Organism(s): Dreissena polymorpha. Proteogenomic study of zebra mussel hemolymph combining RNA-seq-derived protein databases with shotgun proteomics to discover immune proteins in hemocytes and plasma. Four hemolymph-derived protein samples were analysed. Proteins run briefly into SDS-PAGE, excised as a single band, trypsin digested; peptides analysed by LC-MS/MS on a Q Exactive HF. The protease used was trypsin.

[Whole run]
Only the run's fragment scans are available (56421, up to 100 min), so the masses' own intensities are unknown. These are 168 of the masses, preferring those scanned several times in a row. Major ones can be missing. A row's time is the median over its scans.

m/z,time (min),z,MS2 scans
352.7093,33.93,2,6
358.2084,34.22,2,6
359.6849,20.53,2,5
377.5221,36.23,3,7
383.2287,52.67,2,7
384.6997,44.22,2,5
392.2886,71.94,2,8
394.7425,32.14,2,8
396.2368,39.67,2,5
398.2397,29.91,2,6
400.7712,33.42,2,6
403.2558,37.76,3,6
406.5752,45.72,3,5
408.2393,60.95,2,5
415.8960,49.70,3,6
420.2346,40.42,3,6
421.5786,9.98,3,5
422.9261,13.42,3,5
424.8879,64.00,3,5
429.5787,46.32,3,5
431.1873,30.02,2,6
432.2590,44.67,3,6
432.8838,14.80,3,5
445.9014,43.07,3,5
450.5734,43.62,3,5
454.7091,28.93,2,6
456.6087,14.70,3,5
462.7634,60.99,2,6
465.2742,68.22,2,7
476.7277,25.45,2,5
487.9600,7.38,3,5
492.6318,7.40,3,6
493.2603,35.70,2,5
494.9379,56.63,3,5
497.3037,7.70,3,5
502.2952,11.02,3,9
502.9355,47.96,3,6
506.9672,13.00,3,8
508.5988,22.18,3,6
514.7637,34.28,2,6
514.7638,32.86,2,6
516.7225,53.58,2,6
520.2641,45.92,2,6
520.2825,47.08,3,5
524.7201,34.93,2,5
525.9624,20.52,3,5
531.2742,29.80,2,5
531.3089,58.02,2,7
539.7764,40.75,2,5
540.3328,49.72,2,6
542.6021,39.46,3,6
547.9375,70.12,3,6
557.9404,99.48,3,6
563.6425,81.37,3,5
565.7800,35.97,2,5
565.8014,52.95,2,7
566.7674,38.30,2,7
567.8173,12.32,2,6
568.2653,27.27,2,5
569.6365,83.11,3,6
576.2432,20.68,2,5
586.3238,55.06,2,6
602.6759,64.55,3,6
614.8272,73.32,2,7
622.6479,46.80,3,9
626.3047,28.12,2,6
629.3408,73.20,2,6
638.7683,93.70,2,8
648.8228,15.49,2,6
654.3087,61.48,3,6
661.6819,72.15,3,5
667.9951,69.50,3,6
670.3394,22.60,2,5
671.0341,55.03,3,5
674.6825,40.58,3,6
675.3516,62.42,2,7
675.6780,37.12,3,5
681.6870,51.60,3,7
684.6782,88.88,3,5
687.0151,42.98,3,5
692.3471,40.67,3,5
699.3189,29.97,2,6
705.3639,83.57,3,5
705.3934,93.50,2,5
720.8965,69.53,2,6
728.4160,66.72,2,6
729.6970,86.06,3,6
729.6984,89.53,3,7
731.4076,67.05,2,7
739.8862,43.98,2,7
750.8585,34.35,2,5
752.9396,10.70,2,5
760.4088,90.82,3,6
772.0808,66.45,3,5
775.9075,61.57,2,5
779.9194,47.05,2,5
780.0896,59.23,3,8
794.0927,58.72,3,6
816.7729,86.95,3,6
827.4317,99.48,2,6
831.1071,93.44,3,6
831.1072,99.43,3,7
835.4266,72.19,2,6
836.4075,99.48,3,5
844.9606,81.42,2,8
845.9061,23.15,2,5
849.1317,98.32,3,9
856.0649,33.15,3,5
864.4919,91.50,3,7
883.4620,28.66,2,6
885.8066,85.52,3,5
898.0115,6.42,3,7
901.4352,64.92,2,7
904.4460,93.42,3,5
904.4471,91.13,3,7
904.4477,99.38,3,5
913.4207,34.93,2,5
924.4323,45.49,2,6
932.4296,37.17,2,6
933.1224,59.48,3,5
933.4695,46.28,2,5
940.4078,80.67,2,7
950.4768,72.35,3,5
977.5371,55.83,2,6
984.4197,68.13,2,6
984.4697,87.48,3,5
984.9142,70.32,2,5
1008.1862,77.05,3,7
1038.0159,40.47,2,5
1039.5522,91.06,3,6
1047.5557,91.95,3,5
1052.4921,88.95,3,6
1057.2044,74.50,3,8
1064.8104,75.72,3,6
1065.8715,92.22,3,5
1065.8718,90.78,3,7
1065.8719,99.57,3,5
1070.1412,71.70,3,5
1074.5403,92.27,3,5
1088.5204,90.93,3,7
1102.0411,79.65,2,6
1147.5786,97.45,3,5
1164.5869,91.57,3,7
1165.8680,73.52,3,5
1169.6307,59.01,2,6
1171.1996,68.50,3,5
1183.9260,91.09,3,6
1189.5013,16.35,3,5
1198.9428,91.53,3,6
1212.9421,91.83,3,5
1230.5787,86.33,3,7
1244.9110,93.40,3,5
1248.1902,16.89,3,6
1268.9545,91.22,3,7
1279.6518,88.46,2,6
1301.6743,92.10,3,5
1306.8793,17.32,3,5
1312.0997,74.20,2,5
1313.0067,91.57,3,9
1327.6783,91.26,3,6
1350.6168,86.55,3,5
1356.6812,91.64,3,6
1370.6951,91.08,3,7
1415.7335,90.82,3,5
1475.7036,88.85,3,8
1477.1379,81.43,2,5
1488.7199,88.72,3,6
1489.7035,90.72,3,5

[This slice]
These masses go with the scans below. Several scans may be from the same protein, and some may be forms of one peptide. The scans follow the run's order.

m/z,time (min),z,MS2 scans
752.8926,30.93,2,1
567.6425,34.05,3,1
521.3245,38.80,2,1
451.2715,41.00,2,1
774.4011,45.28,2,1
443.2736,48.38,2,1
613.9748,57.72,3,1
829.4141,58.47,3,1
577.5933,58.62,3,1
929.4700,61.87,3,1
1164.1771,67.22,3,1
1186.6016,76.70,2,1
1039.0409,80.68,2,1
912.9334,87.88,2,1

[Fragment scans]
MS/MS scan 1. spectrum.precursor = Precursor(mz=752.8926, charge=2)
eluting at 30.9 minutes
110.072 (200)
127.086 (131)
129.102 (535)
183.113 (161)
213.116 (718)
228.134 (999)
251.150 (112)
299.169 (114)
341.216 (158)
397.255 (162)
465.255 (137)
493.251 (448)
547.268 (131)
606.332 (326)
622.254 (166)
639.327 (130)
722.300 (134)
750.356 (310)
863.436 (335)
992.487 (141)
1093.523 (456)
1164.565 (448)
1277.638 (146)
Putative peptide: GAVLATELKNNSC[Carbamidomethyl]K
Certainty: 0.99
From: Eukaryotic translation initiation factor 3 subunit D (DPMN_041389, A0A9D4CZB3)
Peak assignments: 129.102 [y1-H2O], 228.134 [b3], 341.216 [b4], 547.268 [y9++], 622.254 [y5], 639.327 [y11++], 750.356 [y6], 863.436 [y7], 992.487 [y8], 1093.523 [y9], 1164.565 [y10], 1277.638 [y11]

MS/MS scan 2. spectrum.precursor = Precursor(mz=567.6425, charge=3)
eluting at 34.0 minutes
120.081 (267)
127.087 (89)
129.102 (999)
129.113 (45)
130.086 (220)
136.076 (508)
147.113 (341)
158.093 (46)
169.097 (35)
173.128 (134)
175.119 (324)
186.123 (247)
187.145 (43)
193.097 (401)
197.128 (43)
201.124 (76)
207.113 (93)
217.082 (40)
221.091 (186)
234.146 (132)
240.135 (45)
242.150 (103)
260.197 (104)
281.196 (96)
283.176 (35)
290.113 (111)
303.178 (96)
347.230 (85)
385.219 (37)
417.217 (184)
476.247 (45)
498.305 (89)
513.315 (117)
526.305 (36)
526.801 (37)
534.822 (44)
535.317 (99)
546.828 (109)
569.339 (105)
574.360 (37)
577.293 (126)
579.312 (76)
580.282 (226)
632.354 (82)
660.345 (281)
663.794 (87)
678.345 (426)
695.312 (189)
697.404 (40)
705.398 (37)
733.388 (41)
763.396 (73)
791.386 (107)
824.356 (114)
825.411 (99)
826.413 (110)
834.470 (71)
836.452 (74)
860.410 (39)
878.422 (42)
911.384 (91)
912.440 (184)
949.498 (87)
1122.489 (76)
Putative peptide: KQQLAQANNMQVLSK
Certainty: 0.99
From: Eukaryotic translation initiation factor 3 subunit D (DPMN_041389, A0A9D4CZB3)
Peak assignments: 120.081 [b2-H2O++], 129.102 [y1-H2O], 130.086 [y1-NH3], 147.113 [y1], 234.146 [y2], 240.135 [b2-NH3], 347.230 [y3], 385.219 [b3], 498.305 [b4], 569.339 [b5], 574.360 [y5], 697.404 [b6], 705.398 [y6]
Looks chimeric with: IFRGGEMSEDYNGAR [z=3] - 175.119 [y1], 303.178 [y3], 580.282 [y5], 660.345 [b6], 695.312 [y6], 791.386 [b7], 824.356 [y7], 878.422 [b8], 911.384 [y8], 1122.489 [b10]

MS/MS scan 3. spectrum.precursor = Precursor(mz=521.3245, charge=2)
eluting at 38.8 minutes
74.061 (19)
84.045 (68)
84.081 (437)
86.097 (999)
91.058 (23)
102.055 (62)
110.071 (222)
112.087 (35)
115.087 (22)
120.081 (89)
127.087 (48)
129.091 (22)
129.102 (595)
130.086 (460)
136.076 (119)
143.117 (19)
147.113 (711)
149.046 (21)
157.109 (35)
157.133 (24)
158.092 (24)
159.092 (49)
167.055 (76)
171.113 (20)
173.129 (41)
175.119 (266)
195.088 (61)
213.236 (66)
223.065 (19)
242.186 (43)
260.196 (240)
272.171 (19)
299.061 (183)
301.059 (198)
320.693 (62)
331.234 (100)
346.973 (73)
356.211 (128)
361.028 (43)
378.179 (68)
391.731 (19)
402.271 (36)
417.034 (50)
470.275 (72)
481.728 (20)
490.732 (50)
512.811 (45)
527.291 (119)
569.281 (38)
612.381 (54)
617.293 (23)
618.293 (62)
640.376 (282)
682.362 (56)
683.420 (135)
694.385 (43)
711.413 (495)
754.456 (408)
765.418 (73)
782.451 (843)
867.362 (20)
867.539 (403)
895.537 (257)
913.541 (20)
Putative peptide: RLAEGLAALK
Certainty: 0.99
From: Glyoxylate reductase/hydroxypyruvate reductase (DPMN_168423, A0A9D4F1R7)
Peak assignments: 84.045 [imm E-H2O], 84.081 [imm K-NH3], 86.097 [imm L/I], 102.055 [imm E], 112.087 [imm R-NH3], 129.102 [y1-H2O], 130.086 [y1-NH3], 143.117 [int. GL-CO], 147.113 [y1], 171.113 [int. GL], 242.186 [y2-H2O], 260.196 [y2], 320.693 [b6++], 331.234 [y3], 356.211 [b7++], 391.731 [b8++], 402.271 [y4], 470.275 [b4], 512.811 [p-NH3++], 527.291 [b5], 612.381 [a6], 640.376 [b6], 683.420 [a7], 694.385 [b7-NH3], 711.413 [b7], 754.456 [a8], 765.418 [b8-NH3], 782.451 [b8], 867.539 [a9], 895.537 [b9]

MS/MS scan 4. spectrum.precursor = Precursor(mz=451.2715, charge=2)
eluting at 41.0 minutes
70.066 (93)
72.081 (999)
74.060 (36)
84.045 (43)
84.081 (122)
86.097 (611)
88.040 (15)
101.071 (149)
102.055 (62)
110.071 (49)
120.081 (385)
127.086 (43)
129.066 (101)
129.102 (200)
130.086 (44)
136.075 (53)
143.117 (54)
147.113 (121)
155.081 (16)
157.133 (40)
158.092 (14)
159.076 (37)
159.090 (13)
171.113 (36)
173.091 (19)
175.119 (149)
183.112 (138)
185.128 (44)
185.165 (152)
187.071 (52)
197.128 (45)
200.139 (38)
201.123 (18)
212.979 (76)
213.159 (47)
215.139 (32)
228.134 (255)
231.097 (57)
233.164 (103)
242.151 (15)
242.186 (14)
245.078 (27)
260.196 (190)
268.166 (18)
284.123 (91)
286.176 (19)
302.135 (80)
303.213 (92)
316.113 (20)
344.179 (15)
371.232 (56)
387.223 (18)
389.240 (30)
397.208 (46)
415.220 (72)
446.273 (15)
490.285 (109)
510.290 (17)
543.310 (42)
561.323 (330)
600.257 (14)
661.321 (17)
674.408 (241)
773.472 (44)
Compared with scan 1, this peptide measures about 603.24 Da lighter. Recurring here: scan 1's b3. Shifted by that mass: that scan's y6 to 147.113 (y1 here), y7 to 260.196 (y2 here), y8 to 389.240 (y3 here), y9 to 490.285 (y4 here), y10 to 561.323 (y5 here).
Putative peptide: GAVLATELK
Certainty: 0.99
From: Eukaryotic translation initiation factor 3 subunit D (DPMN_041389, A0A9D4CZB3)
Peak assignments: 72.081 [imm V], 74.060 [imm T], 84.045 [imm E-H2O], 84.081 [imm K-NH3], 86.097 [imm L/I], 101.071 [a2], 102.055 [imm E], 129.066 [b2], 129.102 [y1-H2O], 130.086 [y1-NH3], 143.117 [int. AV-CO], 147.113 [y1], 155.081 [int. AT-H2O], 157.133 [int. LA-CO], 171.113 [int. AV], 173.091 [int. AT], 185.128 [int. LA], 185.165 [int. VL-CO], 200.139 [a3], 213.159 [int. VL], 228.134 [b3], 231.097 [int. TE], 242.186 [y2-H2O], 260.196 [y2], 268.166 [int. LAT-H2O], 284.123 [int. ATE-H2O], 286.176 [int. LAT], 302.135 [int. ATE], 344.179 [int. TEL], 371.232 [y3-H2O], 389.240 [y3], 415.220 [int. LATE], 490.285 [y4], 543.310 [y5-H2O], 561.323 [y5], 674.408 [y6], 773.472 [y7]

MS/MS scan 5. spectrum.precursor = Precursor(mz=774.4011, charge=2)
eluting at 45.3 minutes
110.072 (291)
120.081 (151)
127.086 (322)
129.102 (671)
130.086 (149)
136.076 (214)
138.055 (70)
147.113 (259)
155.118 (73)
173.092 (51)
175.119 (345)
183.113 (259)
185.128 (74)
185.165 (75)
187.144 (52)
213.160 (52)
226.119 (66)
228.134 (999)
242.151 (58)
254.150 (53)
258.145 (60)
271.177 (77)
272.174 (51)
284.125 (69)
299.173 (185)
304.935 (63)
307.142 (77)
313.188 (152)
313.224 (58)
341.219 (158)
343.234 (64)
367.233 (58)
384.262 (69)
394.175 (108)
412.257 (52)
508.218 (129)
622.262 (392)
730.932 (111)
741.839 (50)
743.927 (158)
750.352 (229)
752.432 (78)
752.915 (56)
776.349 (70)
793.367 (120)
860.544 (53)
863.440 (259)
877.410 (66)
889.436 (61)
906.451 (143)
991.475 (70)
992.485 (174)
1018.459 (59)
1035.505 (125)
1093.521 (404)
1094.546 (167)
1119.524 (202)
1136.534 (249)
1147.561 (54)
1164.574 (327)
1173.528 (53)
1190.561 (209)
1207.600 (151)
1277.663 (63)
Compared with scan 1, the neutral mass is about 43.02 Da heavier. Shared peaks include that scan's b3, b4 and y5. Shifted by that mass: that scan's y6 to 793.367, y7 to 906.451, y8 to 1035.505, y9 to 1136.534.
Putative peptide: GAVLATELK[Carbamyl]NNSC[Carbamidomethyl]K
Certainty: 0.90
From: Eukaryotic translation initiation factor 3 subunit D (DPMN_041389, A0A9D4CZB3)
Peak assignments: 129.102 [y1-H2O], 130.086 [y1-NH3], 147.113 [y1], 228.134 [b3], 307.142 [y2], 313.224 [a4], 341.219 [b4], 384.262 [a5], 394.175 [y3], 412.257 [b5], 508.218 [y4], 622.262 [y5], 776.349 [y6-NH3], 793.367 [y6], 906.451 [y7], 1018.459 [y8-NH3], 1035.505 [y8], 1119.524 [y9-NH3], 1136.534 [y9], 1190.561 [y10-NH3]

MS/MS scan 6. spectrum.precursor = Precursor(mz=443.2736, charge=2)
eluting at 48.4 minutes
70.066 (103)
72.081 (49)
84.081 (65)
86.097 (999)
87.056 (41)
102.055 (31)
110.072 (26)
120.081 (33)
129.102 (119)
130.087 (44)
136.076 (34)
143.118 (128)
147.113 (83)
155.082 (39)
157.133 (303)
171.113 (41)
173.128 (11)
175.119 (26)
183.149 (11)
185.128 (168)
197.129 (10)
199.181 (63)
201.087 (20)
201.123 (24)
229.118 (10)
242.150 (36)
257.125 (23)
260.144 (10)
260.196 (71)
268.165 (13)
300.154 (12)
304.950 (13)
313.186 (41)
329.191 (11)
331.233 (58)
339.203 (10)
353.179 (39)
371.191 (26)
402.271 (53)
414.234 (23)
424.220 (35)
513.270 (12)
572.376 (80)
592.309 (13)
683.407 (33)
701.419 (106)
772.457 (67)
Relative to scan 3, this peptide measures about 156.10 Da lighter. Shared peaks include that scan's y1, y2, y3 and y4. Shifted by that mass: scan 3's b5 to 371.191 (b4 here).
Putative peptide: LAEGLAALK
Certainty: 0.99
From: Glyoxylate reductase/hydroxypyruvate reductase (DPMN_168423, A0A9D4F1R7)
Peak assignments: 84.081 [imm K-NH3], 86.097 [imm L/I], 102.055 [imm E], 129.102 [y1-H2O], 130.087 [y1-NH3], 143.118 [int. GL-CO], 147.113 [y1], 157.133 [a2], 171.113 [int. GL], 185.128 [b2], 201.087 [int. AE], 242.150 [int. GLA], 260.196 [y2], 300.154 [int. EGL], 313.186 [int. GLAA], 331.233 [y3], 353.179 [b4-H2O], 371.191 [b4], 402.271 [y4], 572.376 [y6], 683.407 [y7-H2O], 701.419 [y7], 772.457 [y8]

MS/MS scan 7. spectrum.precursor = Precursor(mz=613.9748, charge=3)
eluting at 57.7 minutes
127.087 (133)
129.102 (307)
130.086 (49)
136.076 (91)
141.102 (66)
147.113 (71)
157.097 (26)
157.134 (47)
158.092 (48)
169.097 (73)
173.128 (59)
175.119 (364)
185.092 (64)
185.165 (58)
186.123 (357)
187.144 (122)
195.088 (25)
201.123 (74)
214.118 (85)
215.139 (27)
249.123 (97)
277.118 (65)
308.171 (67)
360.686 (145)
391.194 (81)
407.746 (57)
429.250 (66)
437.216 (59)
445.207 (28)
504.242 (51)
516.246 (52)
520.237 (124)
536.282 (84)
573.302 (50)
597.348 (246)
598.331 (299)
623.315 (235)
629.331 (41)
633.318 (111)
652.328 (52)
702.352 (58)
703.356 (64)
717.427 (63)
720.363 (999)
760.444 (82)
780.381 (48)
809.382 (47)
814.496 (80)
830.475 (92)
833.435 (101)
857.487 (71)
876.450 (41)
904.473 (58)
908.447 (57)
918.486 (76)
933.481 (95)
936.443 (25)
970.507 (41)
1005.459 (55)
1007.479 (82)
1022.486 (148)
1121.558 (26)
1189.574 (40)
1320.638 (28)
Putative peptide: FESKPAFEAISLESER
Certainty: 0.99
From: Pre-mRNA-processing factor 40 homolog B (DPMN_063270, A0A9D4CBB7)
Peak assignments: 158.092 [y1-NH3], 175.119 [y1], 249.123 [a2], 277.118 [b2], 360.686 [y6++], 391.194 [y3], 445.207 [int. PAFE], 504.242 [b9++], 516.246 [int. PAFEA], 520.237 [y4], 629.331 [int. PAFEAI], 633.318 [y5], 652.328 [b12-NH3++], 702.352 [y6-H2O], 720.363 [y6], 833.435 [y7], 904.473 [y8], 908.447 [a8], 936.443 [b8], 1007.479 [b9], 1189.574 [b11-H2O]

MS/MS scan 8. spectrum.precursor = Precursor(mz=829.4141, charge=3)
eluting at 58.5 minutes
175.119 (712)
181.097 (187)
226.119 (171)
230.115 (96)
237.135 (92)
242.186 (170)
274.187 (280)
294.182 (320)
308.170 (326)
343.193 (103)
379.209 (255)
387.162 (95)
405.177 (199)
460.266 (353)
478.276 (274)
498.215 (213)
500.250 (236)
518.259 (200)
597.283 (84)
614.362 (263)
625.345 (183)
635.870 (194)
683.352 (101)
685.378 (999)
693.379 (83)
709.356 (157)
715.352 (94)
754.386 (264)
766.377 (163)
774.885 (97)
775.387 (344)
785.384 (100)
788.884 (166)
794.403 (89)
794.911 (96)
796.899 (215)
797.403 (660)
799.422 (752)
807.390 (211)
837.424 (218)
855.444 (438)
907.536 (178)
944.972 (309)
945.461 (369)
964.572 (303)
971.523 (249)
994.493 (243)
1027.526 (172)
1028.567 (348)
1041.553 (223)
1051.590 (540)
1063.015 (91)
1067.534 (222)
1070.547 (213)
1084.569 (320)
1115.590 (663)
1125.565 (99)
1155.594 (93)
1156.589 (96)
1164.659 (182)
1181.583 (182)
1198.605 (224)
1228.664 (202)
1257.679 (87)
Putative peptide: C[Carbamidomethyl]TVHVWDSDDIMPRDELLKR at M+1
Certainty: 0.80
From: Glyoxylate reductase/hydroxypyruvate reductase (DPMN_168423, A0A9D4F1R7), if the peptide is right
Peak assignments: 175.119 [y1], 498.215 [b4], 597.283 [b5], 635.870 [y10++], 693.379 [y11++], 794.403 [y13++], 794.911 [y13++ 13C], 944.972 [y15++], 994.493 [y16++], 1063.015 [y17++]

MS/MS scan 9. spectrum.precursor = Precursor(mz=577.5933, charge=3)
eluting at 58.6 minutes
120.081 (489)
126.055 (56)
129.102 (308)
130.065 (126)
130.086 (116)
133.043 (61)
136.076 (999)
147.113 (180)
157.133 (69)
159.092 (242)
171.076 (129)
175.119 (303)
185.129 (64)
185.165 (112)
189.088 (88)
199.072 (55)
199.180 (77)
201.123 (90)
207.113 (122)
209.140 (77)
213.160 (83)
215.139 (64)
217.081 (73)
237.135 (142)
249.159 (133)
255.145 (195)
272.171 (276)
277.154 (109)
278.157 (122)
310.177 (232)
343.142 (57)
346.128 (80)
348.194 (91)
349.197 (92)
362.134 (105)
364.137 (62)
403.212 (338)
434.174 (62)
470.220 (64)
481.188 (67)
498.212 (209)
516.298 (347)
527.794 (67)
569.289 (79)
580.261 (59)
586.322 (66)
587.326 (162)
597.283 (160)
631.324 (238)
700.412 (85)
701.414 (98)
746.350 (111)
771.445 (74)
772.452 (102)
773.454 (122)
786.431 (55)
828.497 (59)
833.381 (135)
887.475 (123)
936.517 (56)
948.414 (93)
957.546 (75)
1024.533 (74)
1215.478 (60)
Putative peptide: C[Carbamidomethyl]TVHVWDSDDIMPR
Certainty: 0.99
From: Glyoxylate reductase/hydroxypyruvate reductase (DPMN_168423, A0A9D4F1R7)
Peak assignments: 133.043 [a1], 159.092 [imm W], 175.119 [y1], 255.145 [y2-NH3], 272.171 [y2], 343.142 [b3-H2O], 403.212 [y3], 470.220 [a4], 498.212 [b4], 516.298 [y4], 569.289 [a5], 597.283 [b5], 631.324 [y5], 746.350 [y6], 833.381 [y7], 948.414 [y8], 1215.478 [b10]

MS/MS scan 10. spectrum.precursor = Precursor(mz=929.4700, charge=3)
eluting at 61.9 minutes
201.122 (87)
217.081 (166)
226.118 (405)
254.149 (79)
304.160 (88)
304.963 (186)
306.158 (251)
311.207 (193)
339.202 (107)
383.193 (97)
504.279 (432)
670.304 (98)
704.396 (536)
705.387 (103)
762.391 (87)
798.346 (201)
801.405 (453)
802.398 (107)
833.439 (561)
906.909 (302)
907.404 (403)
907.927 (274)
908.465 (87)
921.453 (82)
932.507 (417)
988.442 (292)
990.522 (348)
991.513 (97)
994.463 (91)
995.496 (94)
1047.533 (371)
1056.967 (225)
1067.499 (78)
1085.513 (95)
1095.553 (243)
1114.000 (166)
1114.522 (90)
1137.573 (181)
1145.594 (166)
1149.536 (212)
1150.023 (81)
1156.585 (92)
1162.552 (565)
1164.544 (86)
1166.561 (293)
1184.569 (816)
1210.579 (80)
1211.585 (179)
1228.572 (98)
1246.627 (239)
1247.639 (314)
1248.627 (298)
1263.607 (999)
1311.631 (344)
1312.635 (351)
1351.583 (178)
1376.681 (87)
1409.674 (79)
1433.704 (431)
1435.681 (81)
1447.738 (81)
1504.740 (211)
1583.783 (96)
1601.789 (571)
Putative peptide: not identified

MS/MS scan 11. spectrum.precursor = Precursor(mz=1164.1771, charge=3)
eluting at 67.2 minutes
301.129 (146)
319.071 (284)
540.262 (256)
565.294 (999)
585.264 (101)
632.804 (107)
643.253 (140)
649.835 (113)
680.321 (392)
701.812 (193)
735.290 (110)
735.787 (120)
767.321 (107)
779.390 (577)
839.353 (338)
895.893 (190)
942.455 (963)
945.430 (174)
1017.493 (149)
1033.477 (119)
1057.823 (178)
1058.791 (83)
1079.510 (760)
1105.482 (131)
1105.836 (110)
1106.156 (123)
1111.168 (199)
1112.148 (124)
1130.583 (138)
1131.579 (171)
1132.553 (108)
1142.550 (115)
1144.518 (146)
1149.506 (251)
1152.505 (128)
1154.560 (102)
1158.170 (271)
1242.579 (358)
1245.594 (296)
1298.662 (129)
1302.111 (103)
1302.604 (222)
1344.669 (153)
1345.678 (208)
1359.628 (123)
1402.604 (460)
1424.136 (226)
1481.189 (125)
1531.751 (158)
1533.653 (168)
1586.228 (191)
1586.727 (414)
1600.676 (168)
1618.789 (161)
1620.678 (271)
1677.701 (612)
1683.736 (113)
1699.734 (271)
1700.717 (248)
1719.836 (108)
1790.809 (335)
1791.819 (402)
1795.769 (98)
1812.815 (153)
Putative peptide: MGMPPVGPGGYPM[Oxidation]NPQMGGMQNNSAQSEQKPEK
Certainty: 0.20
Alternative assignments: EDGTSVKC[Carbamidomethyl]PGYAC[Carbamidomethyl]AVHTGKSGMTFSDFMGFFV - 0.10; MGMPPVGPGGYPMNPQMGGM[Oxidation]QNNSAQSEQKPEK - 0.10; MGMPPVGPGGYPMNPQM[Oxidation]GGMQNNSAQSEQKPEK - 0.05
From: Pre-mRNA-processing factor 40 homolog B (DPMN_063270, A0A9D4CBB7), if the peptide is right
Peak assignments (top candidate): 680.321 [y12++], 1131.579 [y10], 1158.170 [p-H2O+++], 1245.594 [y11], 1359.628 [y12], 1402.604 [b14], 1586.228 [y30++], 1586.727 [y30++ 13C]

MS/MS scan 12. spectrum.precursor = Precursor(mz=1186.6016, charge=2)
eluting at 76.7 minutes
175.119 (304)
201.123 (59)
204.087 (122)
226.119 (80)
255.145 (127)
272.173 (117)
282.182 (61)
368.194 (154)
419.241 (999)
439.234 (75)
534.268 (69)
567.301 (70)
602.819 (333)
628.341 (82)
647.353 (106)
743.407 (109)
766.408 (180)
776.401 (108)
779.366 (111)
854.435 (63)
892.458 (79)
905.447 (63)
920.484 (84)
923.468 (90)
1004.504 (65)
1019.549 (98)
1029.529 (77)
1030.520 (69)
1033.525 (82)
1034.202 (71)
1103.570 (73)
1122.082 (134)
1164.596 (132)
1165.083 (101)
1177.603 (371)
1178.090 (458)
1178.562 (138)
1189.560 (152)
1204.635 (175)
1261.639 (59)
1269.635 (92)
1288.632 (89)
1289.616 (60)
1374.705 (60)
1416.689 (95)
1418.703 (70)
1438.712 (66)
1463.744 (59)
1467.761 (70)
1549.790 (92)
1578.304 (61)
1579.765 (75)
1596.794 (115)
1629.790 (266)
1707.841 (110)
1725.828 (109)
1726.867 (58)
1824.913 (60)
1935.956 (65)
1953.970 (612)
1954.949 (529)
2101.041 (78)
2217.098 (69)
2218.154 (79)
Putative peptide: EASVTVRPNWEVVEELDFPR
Certainty: 0.99
From: Eukaryotic translation initiation factor 3 subunit D (DPMN_041389, A0A9D4CZB3)
Peak assignments: 175.119 [y1], 201.123 [int. VT], 255.145 [y2-NH3], 272.173 [y2], 419.241 [y3], 534.268 [y4], 647.353 [y5], 743.407 [b7], 776.401 [y6], 854.435 [b15-H2O++], 905.447 [y7], 1004.504 [y8], 1103.570 [y9], 1122.082 [y19++], 1177.603 [p-H2O++], 1178.090 [p-NH3++], 1269.635 [b11], 1418.703 [y11], 1467.761 [b13], 1579.765 [b14-NH3], 1596.794 [b14], 1629.790 [y13], 1707.841 [b15-H2O], 1725.828 [b15], 1935.956 [b17-H2O], 1953.970 [b17], 2101.041 [b18]

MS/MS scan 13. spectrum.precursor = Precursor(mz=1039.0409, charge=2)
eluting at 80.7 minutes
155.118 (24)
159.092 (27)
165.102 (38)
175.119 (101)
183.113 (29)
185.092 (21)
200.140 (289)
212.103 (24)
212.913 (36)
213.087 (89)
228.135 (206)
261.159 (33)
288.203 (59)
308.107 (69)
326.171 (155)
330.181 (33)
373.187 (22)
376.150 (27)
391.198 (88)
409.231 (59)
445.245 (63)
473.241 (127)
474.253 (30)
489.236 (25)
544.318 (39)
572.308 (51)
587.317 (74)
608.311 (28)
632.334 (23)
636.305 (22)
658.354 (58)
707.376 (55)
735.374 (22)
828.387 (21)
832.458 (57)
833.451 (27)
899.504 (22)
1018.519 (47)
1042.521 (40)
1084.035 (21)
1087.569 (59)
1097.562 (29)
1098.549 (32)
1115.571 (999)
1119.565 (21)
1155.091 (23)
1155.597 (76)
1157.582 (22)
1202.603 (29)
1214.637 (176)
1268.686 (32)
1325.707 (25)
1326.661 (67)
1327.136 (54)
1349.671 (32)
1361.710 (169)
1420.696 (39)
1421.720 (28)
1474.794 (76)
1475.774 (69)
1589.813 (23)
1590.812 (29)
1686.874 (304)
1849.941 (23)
Putative peptide: NIYPDLFVPGESIASGEIR
Certainty: 0.90
From: Polypeptide N-acetylgalactosaminyltransferase (DPMN_062132, A0A9D4HJW7)
Peak assignments: 175.119 [y1], 185.092 [int. PD-CO], 200.140 [a2], 213.087 [int. PD], 228.135 [b2], 261.159 [int. LF], 288.203 [y2], 326.171 [int. PDL], 373.187 [b3-H2O], 376.150 [int. YPD], 391.198 [b3], 473.241 [int. PDLF], 489.236 [int. IYPD], 572.308 [int. PDLFV], 632.334 [y6], 832.458 [y8], 1018.519 [y10], 1042.521 [b9-NH3], 1097.562 [y11-H2O], 1115.571 [y11], 1214.637 [y12], 1361.710 [y13], 1474.794 [y14], 1589.813 [y15], 1590.812 [y15 13C], 1686.874 [y16], 1849.941 [y17]

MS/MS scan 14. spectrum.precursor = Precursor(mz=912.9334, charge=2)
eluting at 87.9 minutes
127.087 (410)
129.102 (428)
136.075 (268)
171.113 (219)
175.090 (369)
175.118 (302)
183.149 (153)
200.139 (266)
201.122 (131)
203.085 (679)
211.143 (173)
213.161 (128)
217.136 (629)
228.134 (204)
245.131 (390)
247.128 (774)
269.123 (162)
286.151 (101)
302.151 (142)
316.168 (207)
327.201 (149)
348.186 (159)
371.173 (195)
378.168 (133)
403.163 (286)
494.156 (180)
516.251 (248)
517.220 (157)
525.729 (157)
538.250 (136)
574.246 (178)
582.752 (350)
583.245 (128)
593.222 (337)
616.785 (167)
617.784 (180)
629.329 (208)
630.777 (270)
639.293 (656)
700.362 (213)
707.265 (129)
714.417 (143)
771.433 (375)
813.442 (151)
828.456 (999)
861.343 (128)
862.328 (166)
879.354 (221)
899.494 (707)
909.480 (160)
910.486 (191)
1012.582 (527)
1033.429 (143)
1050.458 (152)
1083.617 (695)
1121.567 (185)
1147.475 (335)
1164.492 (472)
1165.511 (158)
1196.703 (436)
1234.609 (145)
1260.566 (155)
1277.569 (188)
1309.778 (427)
Putative peptide: MAMC[Carbamidomethyl]VNTAK[Carbamyl]NIVAMLD
Certainty: 0.90
From: Glyoxylate reductase/hydroxypyruvate reductase (DPMN_168423, A0A9D4F1R7)
Peak assignments: 175.090 [a2], 203.085 [b2], 247.128 [y2], 302.151 [int. VAM], 316.168 [int. AML], 327.201 [int. NIV], 378.168 [y3], 494.156 [b4], 517.220 [b9-NH3++], 525.729 [b9++], 582.752 [b10++], 593.222 [b5], 630.777 [b11-NH3++], 639.293 [b11++], 707.265 [b6], 861.343 [b8-H2O], 862.328 [b8-NH3], 879.354 [b8], 1033.429 [b9-NH3], 1050.458 [b9], 1147.475 [b10-NH3], 1164.492 [b10], 1277.569 [b11]

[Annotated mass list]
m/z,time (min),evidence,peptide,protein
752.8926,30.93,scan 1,GAVLATELKNNSC[Carbamidomethyl]K,Eukaryotic translation initiation factor 3 subunit D (A0A9D4CZB3)
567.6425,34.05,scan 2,KQQLAQANNMQVLSK,Eukaryotic translation initiation factor 3 subunit D (A0A9D4CZB3)
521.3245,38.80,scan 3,RLAEGLAALK,Glyoxylate reductase/hydroxypyruvate reductase (A0A9D4F1R7)
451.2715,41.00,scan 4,GAVLATELK,Eukaryotic translation initiation factor 3 subunit D (A0A9D4CZB3)
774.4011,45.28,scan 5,GAVLATELK[Carbamyl]NNSC[Carbamidomethyl]K,Eukaryotic translation initiation factor 3 subunit D (A0A9D4CZB3)
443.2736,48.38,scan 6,LAEGLAALK,Glyoxylate reductase/hydroxypyruvate reductase (A0A9D4F1R7)
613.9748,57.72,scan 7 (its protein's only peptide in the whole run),FESKPAFEAISLESER,Pre-mRNA-processing factor 40 homolog B (A0A9D4CBB7) (rests on one peptide)
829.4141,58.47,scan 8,C[Carbamidomethyl]TVHVWDSDDIMPRDELLKR at M+1 (uncertain),"Glyoxylate reductase/hydroxypyruvate reductase (A0A9D4F1R7), if the peptide is right"
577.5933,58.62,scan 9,C[Carbamidomethyl]TVHVWDSDDIMPR,Glyoxylate reductase/hydroxypyruvate reductase (A0A9D4F1R7)
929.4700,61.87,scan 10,unknown,-
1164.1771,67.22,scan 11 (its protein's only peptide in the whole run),MGMPPVGPGGYPM[Oxidation]NPQMGGMQNNSAQSEQKPEK (only a guess),"Pre-mRNA-processing factor 40 homolog B (A0A9D4CBB7), if the peptide is right (rests on one peptide)"
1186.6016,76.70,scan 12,EASVTVRPNWEVVEELDFPR,Eukaryotic translation initiation factor 3 subunit D (A0A9D4CZB3)
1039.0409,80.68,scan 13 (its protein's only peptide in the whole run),NIYPDLFVPGESIASGEIR,Polypeptide N-acetylgalactosaminyltransferase (A0A9D4HJW7) (rests on one peptide)
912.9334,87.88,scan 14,MAMC[Carbamidomethyl]VNTAK[Carbamyl]NIVAMLD,Glyoxylate reductase/hydroxypyruvate reductase (A0A9D4F1R7)

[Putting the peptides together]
- Scans 1, 2, 4, 5 and 12: 4 peptides of Eukaryotic translation initiation factor 3 subunit D (DPMN_041389, A0A9D4CZB3). These scans cover residues 113-127, 164-183 and 422-435 of its 554 residues.
- Scans 3, 6, 9 and 14: 4 peptides of Glyoxylate reductase/hydroxypyruvate reductase (DPMN_168423, A0A9D4F1R7). These scans cover residues 24-37, 120-129 and 296-311 of its 311 residues. Scan 8 may belong here too.